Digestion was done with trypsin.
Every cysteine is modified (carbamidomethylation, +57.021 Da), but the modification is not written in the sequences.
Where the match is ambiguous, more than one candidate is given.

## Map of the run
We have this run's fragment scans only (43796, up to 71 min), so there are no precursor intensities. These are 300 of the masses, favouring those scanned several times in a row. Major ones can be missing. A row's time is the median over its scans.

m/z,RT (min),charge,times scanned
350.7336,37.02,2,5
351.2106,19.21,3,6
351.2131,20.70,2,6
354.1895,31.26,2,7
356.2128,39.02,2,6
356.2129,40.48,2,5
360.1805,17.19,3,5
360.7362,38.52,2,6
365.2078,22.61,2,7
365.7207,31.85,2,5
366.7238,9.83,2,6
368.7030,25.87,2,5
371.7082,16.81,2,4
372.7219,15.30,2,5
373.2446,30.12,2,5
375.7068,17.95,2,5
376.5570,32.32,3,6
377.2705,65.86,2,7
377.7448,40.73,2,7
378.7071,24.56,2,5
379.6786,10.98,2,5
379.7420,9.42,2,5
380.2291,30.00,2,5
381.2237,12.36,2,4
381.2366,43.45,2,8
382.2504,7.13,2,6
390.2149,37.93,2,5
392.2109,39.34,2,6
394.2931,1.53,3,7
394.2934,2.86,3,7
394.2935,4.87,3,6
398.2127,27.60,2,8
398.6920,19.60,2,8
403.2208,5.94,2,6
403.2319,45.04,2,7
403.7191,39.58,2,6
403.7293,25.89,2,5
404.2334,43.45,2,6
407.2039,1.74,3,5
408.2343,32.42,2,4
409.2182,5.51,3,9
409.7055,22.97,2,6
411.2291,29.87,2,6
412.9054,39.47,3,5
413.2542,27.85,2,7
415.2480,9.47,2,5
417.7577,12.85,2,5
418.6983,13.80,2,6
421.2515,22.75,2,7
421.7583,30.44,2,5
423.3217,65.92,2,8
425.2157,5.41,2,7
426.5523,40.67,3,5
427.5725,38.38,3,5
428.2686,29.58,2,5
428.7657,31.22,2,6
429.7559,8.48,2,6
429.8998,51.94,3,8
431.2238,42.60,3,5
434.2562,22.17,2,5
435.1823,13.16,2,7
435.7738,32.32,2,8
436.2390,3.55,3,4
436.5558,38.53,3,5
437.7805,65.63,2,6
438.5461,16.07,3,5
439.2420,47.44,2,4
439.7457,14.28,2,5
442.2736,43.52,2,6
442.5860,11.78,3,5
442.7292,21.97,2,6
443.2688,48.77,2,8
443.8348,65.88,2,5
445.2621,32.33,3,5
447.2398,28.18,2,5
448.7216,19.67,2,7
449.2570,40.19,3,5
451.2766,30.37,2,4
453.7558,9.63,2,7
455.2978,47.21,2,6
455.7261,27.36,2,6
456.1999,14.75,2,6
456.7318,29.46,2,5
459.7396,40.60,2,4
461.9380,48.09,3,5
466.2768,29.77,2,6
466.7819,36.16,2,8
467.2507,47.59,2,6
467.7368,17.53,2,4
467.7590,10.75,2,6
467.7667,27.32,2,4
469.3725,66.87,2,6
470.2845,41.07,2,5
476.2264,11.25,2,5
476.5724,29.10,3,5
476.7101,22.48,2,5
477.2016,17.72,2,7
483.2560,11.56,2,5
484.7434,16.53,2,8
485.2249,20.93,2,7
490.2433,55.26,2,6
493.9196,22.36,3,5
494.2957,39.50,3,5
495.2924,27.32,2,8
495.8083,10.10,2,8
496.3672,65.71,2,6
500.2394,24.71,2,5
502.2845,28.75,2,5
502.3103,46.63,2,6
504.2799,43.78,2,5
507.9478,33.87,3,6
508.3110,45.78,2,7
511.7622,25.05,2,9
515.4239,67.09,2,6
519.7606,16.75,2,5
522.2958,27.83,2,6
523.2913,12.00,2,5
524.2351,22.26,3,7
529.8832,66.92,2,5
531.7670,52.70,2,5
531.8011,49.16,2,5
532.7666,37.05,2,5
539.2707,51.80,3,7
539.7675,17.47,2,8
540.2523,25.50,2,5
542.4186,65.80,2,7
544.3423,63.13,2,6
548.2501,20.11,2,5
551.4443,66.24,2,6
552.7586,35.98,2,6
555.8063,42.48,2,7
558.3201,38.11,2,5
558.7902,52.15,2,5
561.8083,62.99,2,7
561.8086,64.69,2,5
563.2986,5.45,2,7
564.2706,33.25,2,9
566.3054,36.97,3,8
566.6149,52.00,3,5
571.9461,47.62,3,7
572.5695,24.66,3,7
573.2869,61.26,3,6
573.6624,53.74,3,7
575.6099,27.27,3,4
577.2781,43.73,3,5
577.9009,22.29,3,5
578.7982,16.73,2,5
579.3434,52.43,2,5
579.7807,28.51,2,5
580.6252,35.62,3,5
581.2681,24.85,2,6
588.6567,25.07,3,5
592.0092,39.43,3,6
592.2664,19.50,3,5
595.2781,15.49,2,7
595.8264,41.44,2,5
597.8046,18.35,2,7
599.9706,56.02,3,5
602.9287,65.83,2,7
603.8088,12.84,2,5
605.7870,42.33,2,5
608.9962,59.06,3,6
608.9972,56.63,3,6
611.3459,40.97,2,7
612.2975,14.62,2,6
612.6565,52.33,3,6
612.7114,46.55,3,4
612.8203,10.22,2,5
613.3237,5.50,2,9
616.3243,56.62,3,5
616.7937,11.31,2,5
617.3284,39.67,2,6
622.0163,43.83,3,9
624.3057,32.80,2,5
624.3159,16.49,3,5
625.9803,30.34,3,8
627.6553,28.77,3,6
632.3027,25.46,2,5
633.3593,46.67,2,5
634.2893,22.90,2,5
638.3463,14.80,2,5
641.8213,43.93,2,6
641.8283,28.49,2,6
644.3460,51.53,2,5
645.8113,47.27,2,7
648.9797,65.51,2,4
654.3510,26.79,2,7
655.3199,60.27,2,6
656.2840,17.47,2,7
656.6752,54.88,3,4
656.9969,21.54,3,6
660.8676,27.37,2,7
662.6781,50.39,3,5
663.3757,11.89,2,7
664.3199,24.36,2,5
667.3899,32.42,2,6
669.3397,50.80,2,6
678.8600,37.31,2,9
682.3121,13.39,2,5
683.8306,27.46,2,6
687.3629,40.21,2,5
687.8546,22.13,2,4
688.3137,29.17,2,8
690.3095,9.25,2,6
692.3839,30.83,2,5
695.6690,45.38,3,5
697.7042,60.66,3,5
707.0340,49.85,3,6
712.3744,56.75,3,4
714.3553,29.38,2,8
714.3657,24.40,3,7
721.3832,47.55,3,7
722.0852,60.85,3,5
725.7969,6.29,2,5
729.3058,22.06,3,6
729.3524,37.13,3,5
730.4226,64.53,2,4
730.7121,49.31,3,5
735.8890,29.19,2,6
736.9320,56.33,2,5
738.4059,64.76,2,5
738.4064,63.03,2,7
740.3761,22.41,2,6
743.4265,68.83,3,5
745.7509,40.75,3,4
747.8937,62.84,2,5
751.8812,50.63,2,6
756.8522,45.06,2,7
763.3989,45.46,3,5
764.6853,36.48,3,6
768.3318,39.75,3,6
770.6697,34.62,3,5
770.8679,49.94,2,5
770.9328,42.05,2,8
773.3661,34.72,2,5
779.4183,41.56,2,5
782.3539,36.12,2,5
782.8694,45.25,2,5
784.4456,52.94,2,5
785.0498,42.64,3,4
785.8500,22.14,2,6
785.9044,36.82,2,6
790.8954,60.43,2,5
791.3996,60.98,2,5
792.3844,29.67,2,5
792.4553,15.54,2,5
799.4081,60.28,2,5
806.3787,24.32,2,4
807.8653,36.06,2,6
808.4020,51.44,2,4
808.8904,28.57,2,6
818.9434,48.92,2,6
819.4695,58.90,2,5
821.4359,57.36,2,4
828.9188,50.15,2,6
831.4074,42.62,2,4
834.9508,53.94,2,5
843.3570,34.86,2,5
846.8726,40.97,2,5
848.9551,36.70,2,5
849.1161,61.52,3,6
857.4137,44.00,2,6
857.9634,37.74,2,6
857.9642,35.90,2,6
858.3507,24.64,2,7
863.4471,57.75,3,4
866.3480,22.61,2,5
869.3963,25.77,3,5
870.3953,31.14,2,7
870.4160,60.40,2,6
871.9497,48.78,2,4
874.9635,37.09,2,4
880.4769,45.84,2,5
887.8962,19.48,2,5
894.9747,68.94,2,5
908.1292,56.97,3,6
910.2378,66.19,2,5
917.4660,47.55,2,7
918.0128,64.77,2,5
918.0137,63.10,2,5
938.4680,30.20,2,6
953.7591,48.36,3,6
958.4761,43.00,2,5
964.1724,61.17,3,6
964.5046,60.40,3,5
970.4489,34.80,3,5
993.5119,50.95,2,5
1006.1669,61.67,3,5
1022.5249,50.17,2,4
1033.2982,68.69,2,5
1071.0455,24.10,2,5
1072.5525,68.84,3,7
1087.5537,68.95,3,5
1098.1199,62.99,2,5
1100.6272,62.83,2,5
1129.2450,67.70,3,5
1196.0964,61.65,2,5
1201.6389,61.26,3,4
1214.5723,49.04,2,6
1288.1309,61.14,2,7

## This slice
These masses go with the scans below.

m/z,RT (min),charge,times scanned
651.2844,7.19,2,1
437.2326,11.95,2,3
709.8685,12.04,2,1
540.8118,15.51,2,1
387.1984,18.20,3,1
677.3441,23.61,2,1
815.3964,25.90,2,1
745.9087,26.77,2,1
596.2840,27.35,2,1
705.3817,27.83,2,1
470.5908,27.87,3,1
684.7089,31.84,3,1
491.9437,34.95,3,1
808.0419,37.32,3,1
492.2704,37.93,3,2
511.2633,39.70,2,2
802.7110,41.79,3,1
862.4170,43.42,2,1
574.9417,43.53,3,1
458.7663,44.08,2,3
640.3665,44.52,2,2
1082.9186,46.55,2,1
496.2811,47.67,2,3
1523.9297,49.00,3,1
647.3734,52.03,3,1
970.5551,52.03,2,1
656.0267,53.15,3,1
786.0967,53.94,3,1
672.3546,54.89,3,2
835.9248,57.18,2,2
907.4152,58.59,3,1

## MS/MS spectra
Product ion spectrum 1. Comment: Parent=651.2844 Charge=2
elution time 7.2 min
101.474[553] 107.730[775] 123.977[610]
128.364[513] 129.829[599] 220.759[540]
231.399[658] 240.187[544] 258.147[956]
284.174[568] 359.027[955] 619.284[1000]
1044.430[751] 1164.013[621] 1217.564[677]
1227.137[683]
Explained peaks: none made
Best match: no confident match

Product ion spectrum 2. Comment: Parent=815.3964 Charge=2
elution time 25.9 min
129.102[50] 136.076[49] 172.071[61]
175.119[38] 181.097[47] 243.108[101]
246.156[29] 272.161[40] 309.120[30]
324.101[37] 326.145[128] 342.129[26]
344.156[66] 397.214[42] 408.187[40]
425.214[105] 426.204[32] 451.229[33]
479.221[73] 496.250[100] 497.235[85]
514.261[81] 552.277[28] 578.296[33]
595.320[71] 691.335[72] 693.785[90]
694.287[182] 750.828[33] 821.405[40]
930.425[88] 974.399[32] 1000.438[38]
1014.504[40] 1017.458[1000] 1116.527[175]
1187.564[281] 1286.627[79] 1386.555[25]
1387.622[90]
Explained peaks: none made
Best match: unidentified

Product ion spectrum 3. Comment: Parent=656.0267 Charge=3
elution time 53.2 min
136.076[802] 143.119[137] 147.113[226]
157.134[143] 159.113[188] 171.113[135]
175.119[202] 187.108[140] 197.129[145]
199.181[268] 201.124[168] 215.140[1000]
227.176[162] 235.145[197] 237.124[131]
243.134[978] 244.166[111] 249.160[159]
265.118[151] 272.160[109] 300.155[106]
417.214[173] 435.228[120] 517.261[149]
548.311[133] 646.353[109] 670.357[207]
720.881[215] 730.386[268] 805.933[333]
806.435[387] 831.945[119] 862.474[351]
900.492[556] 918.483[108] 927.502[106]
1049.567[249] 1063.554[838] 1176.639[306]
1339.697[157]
Explained peaks: 136.076 -> imm Y, 143.119 -> int IG-CO, 147.113 -> y1, 171.113 -> int IG, 215.140 -> a2, 237.124 -> int TY-CO, 243.134 -> b2, 265.118 -> int TY, 272.160 -> int GLT, 300.155 -> int EIG, 435.228 -> int GLTY, 517.261 -> y5, 670.357 -> y12++, 720.881 -> y13++, 730.386 -> y7, 805.933 -> y15++, 806.435 -> y15++ iso1, 862.474 -> y16++, 900.492 -> y9, 918.483 -> y17-NH3++, 1063.554 -> y10, 1176.639 -> y11, 1339.697 -> y12
Best match: IEIGLTYIYGIGRPSADK
Certainty: 0.99

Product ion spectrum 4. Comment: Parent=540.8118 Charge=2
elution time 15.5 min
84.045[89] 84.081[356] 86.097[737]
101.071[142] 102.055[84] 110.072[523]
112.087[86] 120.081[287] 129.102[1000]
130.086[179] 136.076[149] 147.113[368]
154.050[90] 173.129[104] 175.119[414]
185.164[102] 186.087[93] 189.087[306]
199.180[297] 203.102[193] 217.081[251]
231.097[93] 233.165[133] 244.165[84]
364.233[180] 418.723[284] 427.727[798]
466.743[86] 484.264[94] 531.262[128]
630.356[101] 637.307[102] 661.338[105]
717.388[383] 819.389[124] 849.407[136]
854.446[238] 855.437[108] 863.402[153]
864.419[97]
Explained peaks: 84.045 -> imm Q-NH3, 84.081 -> imm K-NH3, 86.097 -> imm L/I, 101.071 -> imm Q, 110.072 -> imm H, 129.102 -> y1-H2O, 130.086 -> y1-NH3, 147.113 -> y1, 186.087 -> int QG, 199.180 -> a2, 364.233 -> b3, 418.723 -> y8-H2O++, 427.727 -> y8++, 484.264 -> y9++, 630.356 -> y6, 717.388 -> y7, 854.446 -> y8
Best match: IIHSALQGNK
Certainty: 0.99

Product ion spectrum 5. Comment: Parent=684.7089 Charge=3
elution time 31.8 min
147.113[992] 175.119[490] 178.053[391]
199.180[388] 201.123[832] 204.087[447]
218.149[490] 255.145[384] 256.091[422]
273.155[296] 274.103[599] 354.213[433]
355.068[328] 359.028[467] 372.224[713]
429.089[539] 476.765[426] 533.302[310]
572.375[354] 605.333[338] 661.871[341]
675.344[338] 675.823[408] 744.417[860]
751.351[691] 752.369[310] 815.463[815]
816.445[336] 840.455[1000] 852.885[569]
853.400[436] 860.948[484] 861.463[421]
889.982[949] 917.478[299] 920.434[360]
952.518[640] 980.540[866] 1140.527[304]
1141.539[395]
Explained peaks: 147.113 -> y1, 201.123 -> y2-NH3, 218.149 -> y2, 255.145 -> b3-H2O, 273.155 -> b3, 354.213 -> b4-H2O, 372.224 -> b4, 476.765 -> y10++, 533.302 -> y11++, 572.375 -> y6, 661.871 -> y13++, 744.417 -> y8, 815.463 -> y9, 840.455 -> y16++, 860.948 -> b17++, 889.982 -> y17++, 917.478 -> b18++, 952.518 -> y10
Best match: GSKVEEVKELHAGDIGALAK isolated at M+1
Certainty: 0.99

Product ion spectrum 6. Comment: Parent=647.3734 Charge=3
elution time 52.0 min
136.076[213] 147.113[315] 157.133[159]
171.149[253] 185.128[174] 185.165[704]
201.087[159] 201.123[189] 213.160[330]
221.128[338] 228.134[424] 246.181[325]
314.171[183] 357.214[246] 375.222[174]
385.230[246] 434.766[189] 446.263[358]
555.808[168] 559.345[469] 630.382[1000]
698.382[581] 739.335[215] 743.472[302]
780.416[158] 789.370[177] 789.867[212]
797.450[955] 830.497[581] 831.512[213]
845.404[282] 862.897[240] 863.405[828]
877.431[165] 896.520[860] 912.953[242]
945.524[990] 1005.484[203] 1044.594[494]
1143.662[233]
Explained peaks: 147.113 -> y1, 157.133 -> int LA-CO, 185.128 -> int LA, 185.165 -> int LV-CO, 201.087 -> int AE, 201.123 -> int SL, 213.160 -> int LV, 228.134 -> b2, 246.181 -> y2, 314.171 -> int VVD, 357.214 -> y3-H2O, 375.222 -> y3, 446.263 -> y4, 555.808 -> b10++, 559.345 -> y5, 630.382 -> y6, 698.382 -> b6, 743.472 -> y7, 797.450 -> b7, 830.497 -> y8, 896.520 -> b8, 945.524 -> y9, 1044.594 -> y10, 1143.662 -> y11
Best match: VQDNKLVVVDSLALAEVK
Certainty: 0.99

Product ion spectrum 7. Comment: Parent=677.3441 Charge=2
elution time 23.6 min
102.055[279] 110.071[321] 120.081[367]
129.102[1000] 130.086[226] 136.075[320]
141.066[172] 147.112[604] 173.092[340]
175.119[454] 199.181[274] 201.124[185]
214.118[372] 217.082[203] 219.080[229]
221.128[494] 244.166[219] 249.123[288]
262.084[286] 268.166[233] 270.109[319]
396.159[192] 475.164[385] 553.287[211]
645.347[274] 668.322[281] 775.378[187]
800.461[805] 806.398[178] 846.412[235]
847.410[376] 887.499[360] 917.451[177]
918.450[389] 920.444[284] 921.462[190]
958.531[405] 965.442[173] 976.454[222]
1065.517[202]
Explained peaks: 120.081 -> imm F, 129.102 -> y1-H2O, 130.086 -> y1-NH3, 147.112 -> y1, 221.128 -> a2, 249.123 -> b2, 396.159 -> b3, 553.287 -> y10++, 645.347 -> precursor-CH4SO++, 800.461 -> y7, 887.499 -> y8, 958.531 -> y9
Best match: TFM[Oxidation]ASPATIDRK
Certainty: 0.90

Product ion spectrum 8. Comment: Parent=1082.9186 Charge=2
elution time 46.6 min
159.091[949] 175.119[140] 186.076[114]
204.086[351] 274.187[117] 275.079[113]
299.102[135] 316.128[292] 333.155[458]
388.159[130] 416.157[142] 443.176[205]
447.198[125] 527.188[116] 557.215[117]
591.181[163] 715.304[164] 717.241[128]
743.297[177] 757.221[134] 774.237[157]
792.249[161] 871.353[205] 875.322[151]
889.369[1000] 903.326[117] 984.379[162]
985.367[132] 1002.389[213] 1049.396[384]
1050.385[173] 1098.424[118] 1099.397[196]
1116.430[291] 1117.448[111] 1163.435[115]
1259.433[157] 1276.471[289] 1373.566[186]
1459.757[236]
Explained peaks: 159.091 -> imm W, 275.079 -> int CN, 316.128 -> y2-NH3, 333.155 -> y2, 416.157 -> int DGGW, 443.176 -> int PTED, 447.198 -> y4, 557.215 -> int PTEDGG, 591.181 -> b6, 774.237 -> b9-H2O, 792.249 -> b9, 871.353 -> y8-H2O, 889.369 -> y8, 984.379 -> b11-H2O, 985.367 -> b11-NH3, 1002.389 -> b11, 1049.396 -> y9, 1098.424 -> b12-H2O, 1099.397 -> b12-NH3, 1116.430 -> b12, 1163.435 -> y10, 1259.433 -> b13-NH3, 1276.471 -> b13, 1373.566 -> y12
Best match: SGCNGDSGGPLNCPTEDGGWQ
Certainty: 0.90

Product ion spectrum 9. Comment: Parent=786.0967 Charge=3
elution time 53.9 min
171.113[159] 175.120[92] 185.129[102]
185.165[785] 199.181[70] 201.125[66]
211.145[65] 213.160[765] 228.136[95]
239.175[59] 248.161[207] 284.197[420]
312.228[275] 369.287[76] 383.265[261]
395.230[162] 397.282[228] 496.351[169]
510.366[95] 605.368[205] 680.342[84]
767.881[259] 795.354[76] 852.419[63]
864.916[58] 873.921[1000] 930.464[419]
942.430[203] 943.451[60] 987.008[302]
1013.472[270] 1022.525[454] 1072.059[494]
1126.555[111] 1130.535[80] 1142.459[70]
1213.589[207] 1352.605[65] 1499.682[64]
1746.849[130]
Explained peaks: 171.113 -> int VA, 185.129 -> int AL, 185.165 -> a2, 211.145 -> int LP, 213.160 -> b2, 248.161 -> y2, 284.197 -> int IVA, 312.228 -> b3, 383.265 -> b4, 395.230 -> y3, 397.282 -> int IVAL, 496.351 -> b5, 605.368 -> y5, 767.881 -> y13++, 864.916 -> y15-H2O++, 873.921 -> y15++, 930.464 -> y16++, 987.008 -> y17++, 1022.525 -> y18++, 1072.059 -> y19++, 1746.849 -> y15
Best match: VIVALLPDSGDRYYSTPLFTK isolated at M+1
Certainty: 0.90

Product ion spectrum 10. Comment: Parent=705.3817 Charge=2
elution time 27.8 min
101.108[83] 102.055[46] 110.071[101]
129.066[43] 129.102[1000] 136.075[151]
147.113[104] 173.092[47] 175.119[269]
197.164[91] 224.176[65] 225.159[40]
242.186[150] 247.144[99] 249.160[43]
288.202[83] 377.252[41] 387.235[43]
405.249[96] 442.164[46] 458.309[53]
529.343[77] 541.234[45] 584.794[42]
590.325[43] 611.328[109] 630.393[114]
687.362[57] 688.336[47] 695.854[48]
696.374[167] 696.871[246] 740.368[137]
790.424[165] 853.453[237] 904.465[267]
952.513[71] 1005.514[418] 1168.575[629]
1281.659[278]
Explained peaks: 101.108 -> a1, 136.075 -> imm Y, 173.092 -> int TA, 175.119 -> y1, 224.176 -> b2-H2O, 225.159 -> b2-NH3, 242.186 -> b2, 288.202 -> y2, 377.252 -> a3, 387.235 -> b3-H2O, 405.249 -> b3, 458.309 -> y4, 529.343 -> y5, 584.794 -> y10++, 630.393 -> y6, 696.374 -> precursor-H2O++, 696.871 -> precursor-NH3++, 790.424 -> y7, 904.465 -> y8, 1005.514 -> y9, 1168.575 -> y10, 1281.659 -> y11
Best match: KLYTNCTAAVLR
Certainty: 0.99

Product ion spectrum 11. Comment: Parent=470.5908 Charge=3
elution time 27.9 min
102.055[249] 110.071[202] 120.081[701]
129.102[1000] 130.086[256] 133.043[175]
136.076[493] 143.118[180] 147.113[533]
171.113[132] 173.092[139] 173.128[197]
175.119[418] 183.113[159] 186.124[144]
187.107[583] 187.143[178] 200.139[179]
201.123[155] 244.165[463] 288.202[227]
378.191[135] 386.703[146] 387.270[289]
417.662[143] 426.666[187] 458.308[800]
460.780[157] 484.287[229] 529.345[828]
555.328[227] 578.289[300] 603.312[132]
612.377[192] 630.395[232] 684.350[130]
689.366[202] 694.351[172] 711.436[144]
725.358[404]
Same neutral mass as scan 10, in a different charge state and at about the same time. The peaks in common include scan 10's y1, y2, y4, y5 and y6.
Explained peaks: 133.043 -> imm C(cam), 136.076 -> imm Y, 175.119 -> y1, 288.202 -> y2, 387.270 -> y3, 458.308 -> y4, 529.345 -> y5, 603.312 -> b5-NH3, 612.377 -> y6-H2O, 630.395 -> y6
Best match: KLYTNCTAAVLR
Certainty: 0.99

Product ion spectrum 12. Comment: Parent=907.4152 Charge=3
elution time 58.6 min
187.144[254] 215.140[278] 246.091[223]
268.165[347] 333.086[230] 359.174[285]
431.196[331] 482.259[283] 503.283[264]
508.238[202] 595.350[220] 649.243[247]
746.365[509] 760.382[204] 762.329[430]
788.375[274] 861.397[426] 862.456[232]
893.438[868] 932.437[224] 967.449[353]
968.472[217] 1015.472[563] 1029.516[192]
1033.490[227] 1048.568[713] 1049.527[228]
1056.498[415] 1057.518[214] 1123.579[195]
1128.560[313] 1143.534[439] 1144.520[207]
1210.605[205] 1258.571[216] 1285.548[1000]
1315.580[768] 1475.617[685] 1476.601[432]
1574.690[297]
Explained peaks: none made
Best match: no confident match

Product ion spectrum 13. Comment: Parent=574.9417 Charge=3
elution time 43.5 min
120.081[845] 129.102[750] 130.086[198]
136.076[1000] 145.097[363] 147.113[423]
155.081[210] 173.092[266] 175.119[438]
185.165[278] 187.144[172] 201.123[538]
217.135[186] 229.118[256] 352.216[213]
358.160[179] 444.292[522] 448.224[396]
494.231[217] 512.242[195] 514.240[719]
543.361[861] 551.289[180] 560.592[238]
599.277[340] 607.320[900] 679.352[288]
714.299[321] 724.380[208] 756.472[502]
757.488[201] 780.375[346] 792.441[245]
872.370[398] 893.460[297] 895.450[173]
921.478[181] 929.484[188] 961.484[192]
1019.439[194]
Explained peaks: 120.081 -> imm F, 136.076 -> imm Y, 175.119 -> y1, 494.231 -> b5, 512.242 -> y4, 599.277 -> y5, 607.320 -> b6, 714.299 -> y6, 872.370 -> y8, 1019.439 -> y9
Best match: AHGIDLPFGTDSSYSR
Certainty: 0.99

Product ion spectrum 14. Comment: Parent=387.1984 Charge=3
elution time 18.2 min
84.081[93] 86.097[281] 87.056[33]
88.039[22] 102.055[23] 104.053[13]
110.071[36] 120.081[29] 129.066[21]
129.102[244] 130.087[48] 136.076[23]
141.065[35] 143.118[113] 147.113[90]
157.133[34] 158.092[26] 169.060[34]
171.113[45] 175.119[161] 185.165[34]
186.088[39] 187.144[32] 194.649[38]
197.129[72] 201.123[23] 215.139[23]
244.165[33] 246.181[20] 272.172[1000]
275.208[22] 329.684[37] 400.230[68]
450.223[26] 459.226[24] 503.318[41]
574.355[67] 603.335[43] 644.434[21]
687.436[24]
Explained peaks: 84.081 -> imm K-NH3, 86.097 -> imm L/I, 102.055 -> a1, 104.053 -> imm M, 158.092 -> y1-NH3, 175.119 -> y1, 215.139 -> a2, 400.230 -> y4, 450.223 -> y8-H2O++, 459.226 -> y8++
Best match: EIEEMKPAGR
Certainty: 0.90

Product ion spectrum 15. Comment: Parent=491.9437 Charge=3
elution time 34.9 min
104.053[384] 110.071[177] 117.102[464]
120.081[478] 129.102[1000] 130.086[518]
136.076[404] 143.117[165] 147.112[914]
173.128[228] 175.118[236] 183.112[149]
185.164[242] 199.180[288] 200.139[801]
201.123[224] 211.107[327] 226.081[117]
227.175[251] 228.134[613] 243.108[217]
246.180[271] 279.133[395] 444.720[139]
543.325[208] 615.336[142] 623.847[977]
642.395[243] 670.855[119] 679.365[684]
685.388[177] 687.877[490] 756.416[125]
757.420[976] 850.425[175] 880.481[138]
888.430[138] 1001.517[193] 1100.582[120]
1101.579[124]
Explained peaks: 120.081 -> imm F, 129.102 -> y1-H2O, 130.086 -> y1-NH3, 147.112 -> y1, 200.139 -> a2, 211.107 -> b2-NH3, 228.134 -> b2, 243.108 -> int QN, 246.180 -> y2, 615.336 -> y10-NH3++, 623.847 -> y10++, 679.365 -> y11-NH3++, 687.877 -> y11++, 1001.517 -> b8
Best match: VQNQIDRFNLVK
Certainty: 0.90

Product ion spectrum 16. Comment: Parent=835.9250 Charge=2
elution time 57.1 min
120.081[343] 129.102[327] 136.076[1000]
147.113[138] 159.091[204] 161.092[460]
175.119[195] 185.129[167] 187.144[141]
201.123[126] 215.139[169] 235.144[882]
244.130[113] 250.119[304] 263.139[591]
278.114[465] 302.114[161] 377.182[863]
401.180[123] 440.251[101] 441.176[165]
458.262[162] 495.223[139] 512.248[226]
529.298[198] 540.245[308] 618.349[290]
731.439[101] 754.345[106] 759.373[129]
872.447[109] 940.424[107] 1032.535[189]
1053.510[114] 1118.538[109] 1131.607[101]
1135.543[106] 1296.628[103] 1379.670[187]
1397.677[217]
Explained peaks: 136.076 -> imm Y, 159.091 -> imm W, 161.092 -> y2, 185.129 -> int IA, 187.144 -> int TI-CO, 215.139 -> int TI, 235.144 -> a2, 244.130 -> int KD, 250.119 -> int YN-CO, 263.139 -> b2, 278.114 -> int YN, 302.114 -> int DW, 377.182 -> b3, 401.180 -> int VDW, 441.176 -> int YNY, 458.262 -> int IKDT, 512.248 -> a4, 540.245 -> b4, 618.349 -> y6, 731.439 -> y7, 754.345 -> b6, 940.424 -> b7, 1032.535 -> y9, 1053.510 -> b8, 1131.607 -> y10, 1296.628 -> b10, 1379.670 -> b11-H2O, 1397.677 -> b11
Best match: VYNYVDWIKDTIAA
Certainty: 0.99

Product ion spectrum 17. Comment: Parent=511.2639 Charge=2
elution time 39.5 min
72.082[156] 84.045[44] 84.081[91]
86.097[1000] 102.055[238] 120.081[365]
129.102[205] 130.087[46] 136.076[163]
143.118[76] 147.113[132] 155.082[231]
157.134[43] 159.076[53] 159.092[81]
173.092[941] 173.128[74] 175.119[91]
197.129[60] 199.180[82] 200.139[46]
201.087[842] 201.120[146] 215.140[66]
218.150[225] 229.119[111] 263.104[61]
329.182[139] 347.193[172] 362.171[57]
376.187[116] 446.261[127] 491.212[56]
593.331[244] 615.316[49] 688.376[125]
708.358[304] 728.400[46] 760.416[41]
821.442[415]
Explained peaks: 72.082 -> imm V, 84.045 -> imm E-H2O, 84.081 -> imm K-NH3, 86.097 -> imm L/I, 102.055 -> imm E, 120.081 -> imm F, 129.102 -> y1-H2O, 130.087 -> y1-NH3, 147.113 -> y1, 173.092 -> a2, 200.139 -> y2-H2O, 201.087 -> b2, 218.150 -> y2, 229.119 -> int LD, 263.104 -> int DF, 329.182 -> y3-H2O, 347.193 -> y3, 362.171 -> int DFV, 376.187 -> int LDF, 446.261 -> y4, 491.212 -> int DFVE, 593.331 -> y5, 708.358 -> y6, 821.442 -> y7
Best match: AELDFVEAK
Certainty: 0.99

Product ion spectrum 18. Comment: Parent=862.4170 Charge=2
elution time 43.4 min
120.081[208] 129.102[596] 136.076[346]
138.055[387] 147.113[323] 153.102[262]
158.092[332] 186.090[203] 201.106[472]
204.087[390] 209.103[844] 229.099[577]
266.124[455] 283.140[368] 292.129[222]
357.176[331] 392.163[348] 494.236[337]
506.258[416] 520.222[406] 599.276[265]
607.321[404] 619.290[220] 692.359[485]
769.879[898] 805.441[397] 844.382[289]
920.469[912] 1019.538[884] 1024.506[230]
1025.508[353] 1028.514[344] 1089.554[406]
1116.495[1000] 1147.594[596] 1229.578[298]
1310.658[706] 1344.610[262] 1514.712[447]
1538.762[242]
Explained peaks: 120.081 -> imm F, 136.076 -> imm Y, 158.092 -> y1-NH3, 209.103 -> b2, 266.124 -> b3, 494.236 -> b5, 599.276 -> y5, 607.321 -> b6, 1116.495 -> y10, 1229.578 -> y11, 1344.610 -> y12, 1514.712 -> y14
Best match: AHGIDLPFGTDSSYSR isolated at M+1
Certainty: 0.90

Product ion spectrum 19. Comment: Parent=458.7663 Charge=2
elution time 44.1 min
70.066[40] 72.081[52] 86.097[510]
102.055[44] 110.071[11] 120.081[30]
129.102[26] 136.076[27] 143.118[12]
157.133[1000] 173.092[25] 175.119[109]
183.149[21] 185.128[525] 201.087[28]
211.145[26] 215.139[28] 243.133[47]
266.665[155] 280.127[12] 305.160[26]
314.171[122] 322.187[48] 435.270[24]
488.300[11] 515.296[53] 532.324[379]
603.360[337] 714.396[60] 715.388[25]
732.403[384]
Explained peaks: 70.066 -> imm P, 86.097 -> imm L/I, 102.055 -> imm E, 120.081 -> imm F, 157.133 -> a2, 173.092 -> int EA-CO, 175.119 -> y1, 183.149 -> int PL-CO, 185.128 -> b2, 201.087 -> int EA, 211.145 -> int PL, 215.139 -> int LE-CO, 243.133 -> int LE, 266.665 -> y4++, 305.160 -> y2-NH3, 314.171 -> b3, 322.187 -> y2, 435.270 -> y3, 515.296 -> y4-NH3, 532.324 -> y4, 603.360 -> y5, 714.396 -> y6-H2O, 732.403 -> y6
Best match: ALEAPLFR
Certainty: 0.99

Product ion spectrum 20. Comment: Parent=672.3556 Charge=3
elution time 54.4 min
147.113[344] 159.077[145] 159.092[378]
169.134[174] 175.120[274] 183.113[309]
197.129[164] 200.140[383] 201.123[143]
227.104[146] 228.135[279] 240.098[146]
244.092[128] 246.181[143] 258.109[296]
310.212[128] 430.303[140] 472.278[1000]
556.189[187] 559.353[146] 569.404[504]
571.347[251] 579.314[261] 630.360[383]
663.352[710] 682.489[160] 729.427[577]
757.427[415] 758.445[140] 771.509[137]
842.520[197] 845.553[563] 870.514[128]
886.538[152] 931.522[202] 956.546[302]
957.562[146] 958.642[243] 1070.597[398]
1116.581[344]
Explained peaks: none made
Best match: no reliable match

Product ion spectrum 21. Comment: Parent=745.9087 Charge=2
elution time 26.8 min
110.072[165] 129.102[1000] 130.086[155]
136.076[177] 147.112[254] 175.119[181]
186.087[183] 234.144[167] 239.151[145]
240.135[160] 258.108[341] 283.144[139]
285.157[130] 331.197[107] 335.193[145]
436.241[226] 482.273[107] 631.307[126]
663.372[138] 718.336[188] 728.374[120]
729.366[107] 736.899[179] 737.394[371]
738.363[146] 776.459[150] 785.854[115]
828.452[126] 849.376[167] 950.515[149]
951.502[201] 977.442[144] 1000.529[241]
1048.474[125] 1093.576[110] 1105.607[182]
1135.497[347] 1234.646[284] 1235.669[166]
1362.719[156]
Explained peaks: 129.102 -> y1-H2O, 130.086 -> y1-NH3, 147.112 -> y1, 234.144 -> y2, 239.151 -> b2-H2O, 240.135 -> b2-NH3, 335.193 -> y3, 436.241 -> y4, 663.372 -> y6, 736.899 -> precursor-H2O++, 737.394 -> precursor-NH3++, 776.459 -> y7, 828.452 -> b7, 1105.607 -> y10, 1234.646 -> y11, 1362.719 -> y12
Best match: KQESEILQVTTSK
Certainty: 0.99

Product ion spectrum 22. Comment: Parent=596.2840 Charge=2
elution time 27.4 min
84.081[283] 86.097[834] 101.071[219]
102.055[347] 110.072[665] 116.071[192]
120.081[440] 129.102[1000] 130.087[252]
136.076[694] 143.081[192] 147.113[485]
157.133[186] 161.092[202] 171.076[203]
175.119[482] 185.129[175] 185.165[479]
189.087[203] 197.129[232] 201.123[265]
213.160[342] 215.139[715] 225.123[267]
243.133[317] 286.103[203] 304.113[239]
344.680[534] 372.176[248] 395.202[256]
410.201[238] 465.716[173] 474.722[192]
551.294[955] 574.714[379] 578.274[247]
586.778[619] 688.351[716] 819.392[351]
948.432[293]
Explained peaks: 86.097 -> imm L/I, 102.055 -> a1, 110.072 -> imm H, 136.076 -> imm Y, 175.119 -> y1, 215.139 -> a2, 225.123 -> b2-H2O, 243.133 -> b2, 344.680 -> y6++, 372.176 -> b3, 395.202 -> y3, 410.201 -> y7++, 465.716 -> y8-H2O++, 474.722 -> y8++, 551.294 -> y5, 586.778 -> precursor-H2O++, 688.351 -> y6, 819.392 -> y7, 948.432 -> y8
Best match: ELEMHGVGYR isolated at M+1
Certainty: 0.99

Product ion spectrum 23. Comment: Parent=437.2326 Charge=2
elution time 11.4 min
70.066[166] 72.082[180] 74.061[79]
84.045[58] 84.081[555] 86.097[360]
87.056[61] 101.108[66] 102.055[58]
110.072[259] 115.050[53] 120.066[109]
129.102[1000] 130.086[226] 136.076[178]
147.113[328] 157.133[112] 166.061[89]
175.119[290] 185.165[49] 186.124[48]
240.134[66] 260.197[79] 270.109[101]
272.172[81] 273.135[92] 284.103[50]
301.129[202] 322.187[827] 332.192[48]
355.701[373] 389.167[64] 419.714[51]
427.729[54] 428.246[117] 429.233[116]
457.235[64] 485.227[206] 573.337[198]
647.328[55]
Explained peaks: 84.045 -> imm Q-NH3, 84.081 -> imm K-NH3, 86.097 -> imm L/I, 87.056 -> imm N, 101.108 -> imm K, 110.072 -> imm H, 129.102 -> y1-H2O, 130.086 -> y1-NH3, 136.076 -> imm Y, 147.113 -> y1, 273.135 -> a2, 301.129 -> b2, 332.192 -> y3, 355.701 -> y6++, 573.337 -> y5
Best match: YHLQNAK
Certainty: 0.75

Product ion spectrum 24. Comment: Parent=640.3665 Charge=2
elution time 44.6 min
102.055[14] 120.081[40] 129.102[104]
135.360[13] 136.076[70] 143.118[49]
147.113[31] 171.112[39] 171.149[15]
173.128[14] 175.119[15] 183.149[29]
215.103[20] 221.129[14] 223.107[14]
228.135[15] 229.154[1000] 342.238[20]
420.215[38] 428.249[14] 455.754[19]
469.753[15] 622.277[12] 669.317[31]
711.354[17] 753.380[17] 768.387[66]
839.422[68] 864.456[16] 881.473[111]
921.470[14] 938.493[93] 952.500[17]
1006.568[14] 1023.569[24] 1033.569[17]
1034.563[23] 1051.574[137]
Explained peaks: 102.055 -> imm E, 143.118 -> a2, 171.112 -> b2, 228.135 -> int QV, 229.154 -> y2, 342.238 -> y3, 420.215 -> b8++, 428.249 -> b4, 469.753 -> b9++, 839.422 -> b8, 921.470 -> b9-NH3, 938.493 -> b9, 1033.569 -> b10-H2O, 1051.574 -> b10
Best match: AVKEGPEQVIPI
Certainty: 0.99

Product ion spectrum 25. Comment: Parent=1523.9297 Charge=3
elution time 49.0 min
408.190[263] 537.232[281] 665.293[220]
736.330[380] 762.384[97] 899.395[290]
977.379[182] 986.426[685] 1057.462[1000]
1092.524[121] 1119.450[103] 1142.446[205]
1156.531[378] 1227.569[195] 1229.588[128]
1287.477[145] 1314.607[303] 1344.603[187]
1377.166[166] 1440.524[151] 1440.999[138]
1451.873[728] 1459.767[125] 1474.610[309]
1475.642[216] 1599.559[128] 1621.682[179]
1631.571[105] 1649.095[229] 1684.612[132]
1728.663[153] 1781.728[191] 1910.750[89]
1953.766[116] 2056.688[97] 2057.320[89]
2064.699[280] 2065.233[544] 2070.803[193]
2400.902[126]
Explained peaks: 408.190 -> y3, 537.232 -> y4, 665.293 -> y5, 736.330 -> y6, 762.384 -> int PKPFYE, 899.395 -> y7, 986.426 -> y8, 1057.462 -> y9, 1156.531 -> y10, 1227.569 -> y11, 1314.607 -> y12, 1621.682 -> y14, 1631.571 -> y28++, 1781.728 -> y15, 1910.750 -> y16, 2070.803 -> y17, 2400.902 -> y21
Best match: VDPKPFYEACVHDSCSCDTGGDCECFCSAVASYAQECTK isolated at M+2
Certainty: 0.90

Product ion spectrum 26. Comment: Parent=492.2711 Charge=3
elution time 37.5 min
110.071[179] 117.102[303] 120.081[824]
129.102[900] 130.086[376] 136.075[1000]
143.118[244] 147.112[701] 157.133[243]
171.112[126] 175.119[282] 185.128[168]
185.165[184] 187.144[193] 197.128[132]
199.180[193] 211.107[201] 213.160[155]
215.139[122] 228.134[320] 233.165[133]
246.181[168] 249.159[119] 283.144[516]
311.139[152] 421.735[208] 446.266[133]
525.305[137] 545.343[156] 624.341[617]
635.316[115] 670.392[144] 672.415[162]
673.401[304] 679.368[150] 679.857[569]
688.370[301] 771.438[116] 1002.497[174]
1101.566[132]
Explained peaks: 120.081 -> imm F, 129.102 -> y1-H2O, 130.086 -> y1-NH3, 147.112 -> y1, 211.107 -> b2-NH3, 228.134 -> b2, 246.181 -> y2, 624.341 -> y10++, 679.368 -> y11-H2O++, 679.857 -> y11-NH3++, 688.370 -> y11++, 1002.497 -> b8
Best match: VQN[Deamidated]QIDRFNLVK
Certainty: 0.45
Runners-up: VQNQIDRFN[Deamidated]LVK (0.20); VQNQ[Deamidated]IDRFNLVK (0.20)

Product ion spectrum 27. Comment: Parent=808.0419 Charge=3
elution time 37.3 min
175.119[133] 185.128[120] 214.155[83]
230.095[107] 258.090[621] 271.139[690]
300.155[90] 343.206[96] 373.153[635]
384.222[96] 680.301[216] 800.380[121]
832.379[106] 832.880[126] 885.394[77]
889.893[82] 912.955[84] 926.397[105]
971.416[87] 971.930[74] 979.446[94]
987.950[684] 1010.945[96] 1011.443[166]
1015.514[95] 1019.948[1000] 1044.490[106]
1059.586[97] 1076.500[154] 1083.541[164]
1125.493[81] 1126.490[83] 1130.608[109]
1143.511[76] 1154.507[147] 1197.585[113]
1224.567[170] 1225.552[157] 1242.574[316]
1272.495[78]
Explained peaks: 175.119 -> y1, 271.139 -> b3, 300.155 -> int ADI, 384.222 -> b4, 800.380 -> y13-CH4SO++, 832.379 -> y13++, 832.880 -> y13++ iso1, 885.394 -> y6, 889.893 -> y14++, 971.416 -> y15++, 987.950 -> y16-CH4SO++, 1010.945 -> y16-H2O++, 1011.443 -> y16-NH3++, 1019.948 -> y16++, 1044.490 -> y17-CH4SO++, 1076.500 -> y17++
Best match: AAQLPYDVQHADIDYM[Oxidation]DERR
Certainty: 0.90

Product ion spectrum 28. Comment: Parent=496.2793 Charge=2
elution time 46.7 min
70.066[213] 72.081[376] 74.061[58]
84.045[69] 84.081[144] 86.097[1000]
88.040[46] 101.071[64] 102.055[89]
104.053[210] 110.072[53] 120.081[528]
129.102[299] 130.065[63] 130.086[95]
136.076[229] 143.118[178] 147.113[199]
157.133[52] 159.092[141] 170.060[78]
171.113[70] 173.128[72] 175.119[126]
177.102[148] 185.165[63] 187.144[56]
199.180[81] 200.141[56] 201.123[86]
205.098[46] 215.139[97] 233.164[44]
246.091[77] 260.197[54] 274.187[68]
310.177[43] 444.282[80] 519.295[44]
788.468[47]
Explained peaks: 72.081 -> imm V, 84.081 -> imm K-NH3, 86.097 -> imm L/I, 104.053 -> imm M, 129.102 -> y1-H2O, 130.086 -> y1-NH3, 147.113 -> y1, 246.091 -> b2, 260.197 -> y2, 519.295 -> y4
Best match: MNILVCIK isolated at M+1
Certainty: 0.60

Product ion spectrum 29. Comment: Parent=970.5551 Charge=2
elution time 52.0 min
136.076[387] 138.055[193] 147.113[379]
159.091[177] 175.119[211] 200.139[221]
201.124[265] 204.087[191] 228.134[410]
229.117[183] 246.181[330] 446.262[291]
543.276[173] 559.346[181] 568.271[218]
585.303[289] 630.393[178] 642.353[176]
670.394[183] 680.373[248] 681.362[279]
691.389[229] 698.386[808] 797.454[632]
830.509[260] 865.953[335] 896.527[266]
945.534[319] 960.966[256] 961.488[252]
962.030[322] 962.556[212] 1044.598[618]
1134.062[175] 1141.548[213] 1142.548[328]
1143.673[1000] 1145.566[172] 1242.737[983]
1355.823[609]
Same neutral mass as scan 6, in a different charge state and at about the same time. The peaks in common include scan 6's y2, y4, y5, y6, y8, y9, y10 and y11.
Explained peaks: 147.113 -> y1, 200.139 -> a2, 201.124 -> int SL, 228.134 -> b2, 229.117 -> int EV, 246.181 -> y2, 446.262 -> y4, 559.346 -> y5, 568.271 -> b5-NH3, 585.303 -> b5, 630.393 -> y6, 670.394 -> a6, 680.373 -> b6-H2O, 681.362 -> b6-NH3, 691.389 -> b13++, 698.386 -> b6, 797.454 -> b7, 830.509 -> y8, 896.527 -> b8, 945.534 -> y9, 1044.598 -> y10, 1143.673 -> y11, 1242.737 -> y12, 1355.823 -> y13
Best match: VQDNKLVVVDSLALAEVK
Certainty: 0.99

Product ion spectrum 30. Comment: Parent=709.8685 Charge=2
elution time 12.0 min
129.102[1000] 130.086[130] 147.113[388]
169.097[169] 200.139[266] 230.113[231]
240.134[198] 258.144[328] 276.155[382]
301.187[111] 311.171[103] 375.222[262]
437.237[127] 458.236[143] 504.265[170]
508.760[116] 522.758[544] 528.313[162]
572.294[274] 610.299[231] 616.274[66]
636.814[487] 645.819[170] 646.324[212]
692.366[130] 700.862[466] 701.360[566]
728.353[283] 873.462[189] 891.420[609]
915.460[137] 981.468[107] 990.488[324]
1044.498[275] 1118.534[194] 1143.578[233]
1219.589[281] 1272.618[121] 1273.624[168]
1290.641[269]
Explained peaks: none made
Best match: no reliable match

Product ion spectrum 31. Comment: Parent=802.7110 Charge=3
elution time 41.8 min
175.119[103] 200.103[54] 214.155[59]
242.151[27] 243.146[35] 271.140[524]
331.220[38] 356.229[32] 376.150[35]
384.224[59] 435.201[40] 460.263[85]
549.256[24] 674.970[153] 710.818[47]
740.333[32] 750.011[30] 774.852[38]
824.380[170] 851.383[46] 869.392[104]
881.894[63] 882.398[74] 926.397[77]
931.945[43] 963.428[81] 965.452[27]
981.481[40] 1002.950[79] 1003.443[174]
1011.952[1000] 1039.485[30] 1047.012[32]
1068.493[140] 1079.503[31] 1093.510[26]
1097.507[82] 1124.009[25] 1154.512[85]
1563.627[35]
Relative to scan 27, the neutral mass is about 15.99 Da lighter. Shared peaks include that scan's b3, b4 and y1. Shifted by that mass, divided by the ion's charge: scan 27's y6 to 869.392, y13++ to 824.380, y14++ to 881.894, y15++ to 963.428, y16++ to 1011.952.
Explained peaks: 175.119 -> y1, 200.103 -> int AQ, 214.155 -> int QL-CO, 242.151 -> int QL, 243.146 -> a3, 271.140 -> b3, 331.220 -> y2, 356.229 -> a4, 376.150 -> int PYD, 384.224 -> b4, 435.201 -> y6++, 460.263 -> y3, 549.256 -> y8++, 710.818 -> y11++, 740.333 -> int PYDVQH, 774.852 -> y12++, 824.380 -> y13++, 851.383 -> y6-H2O, 869.392 -> y6, 881.894 -> y14++, 882.398 -> y14++ iso1, 963.428 -> y15++, 1002.950 -> y16-H2O++, 1003.443 -> y16-NH3++, 1011.952 -> y16++, 1068.493 -> y17++, 1079.503 -> y8-H2O, 1097.507 -> y8, 1124.009 -> y18-NH3++
Best match: AAQLPYDVQHADIDYMDERR
Certainty: 0.99

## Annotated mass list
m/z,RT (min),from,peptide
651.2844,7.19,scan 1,unknown
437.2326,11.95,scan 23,YHLQNAK (uncertain)
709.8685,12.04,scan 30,unknown
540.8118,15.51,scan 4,IIHSALQGNK
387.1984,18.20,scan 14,EIEEMKPAGR
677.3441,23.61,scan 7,TFM[Oxidation]ASPATIDRK
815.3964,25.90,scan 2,unknown
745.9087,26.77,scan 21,KQESEILQVTTSK
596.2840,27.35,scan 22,ELEMHGVGYR isolated at M+1
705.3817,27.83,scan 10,KLYTNCTAAVLR
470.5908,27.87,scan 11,KLYTNCTAAVLR
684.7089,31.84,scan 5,GSKVEEVKELHAGDIGALAK isolated at M+1
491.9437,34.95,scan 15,VQNQIDRFNLVK
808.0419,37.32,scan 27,AAQLPYDVQHADIDYM[Oxidation]DERR
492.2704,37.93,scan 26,VQN[Deamidated]QIDRFNLVK (site uncertain)
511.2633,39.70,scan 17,AELDFVEAK
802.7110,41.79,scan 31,AAQLPYDVQHADIDYMDERR
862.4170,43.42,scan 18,AHGIDLPFGTDSSYSR isolated at M+1
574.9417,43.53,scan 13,AHGIDLPFGTDSSYSR
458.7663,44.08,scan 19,ALEAPLFR
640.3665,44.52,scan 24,AVKEGPEQVIPI
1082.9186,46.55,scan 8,SGCNGDSGGPLNCPTEDGGWQ
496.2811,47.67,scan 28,MNILVCIK isolated at M+1 (uncertain)
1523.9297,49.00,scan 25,VDPKPFYEACVHDSCSCDTGGDCECFCSAVASYAQECTK isolated at M+2
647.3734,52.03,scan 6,VQDNKLVVVDSLALAEVK
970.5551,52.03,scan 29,VQDNKLVVVDSLALAEVK
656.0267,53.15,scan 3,IEIGLTYIYGIGRPSADK
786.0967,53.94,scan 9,VIVALLPDSGDRYYSTPLFTK isolated at M+1
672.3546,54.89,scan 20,unknown
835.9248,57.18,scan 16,VYNYVDWIKDTIAA
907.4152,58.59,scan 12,unknown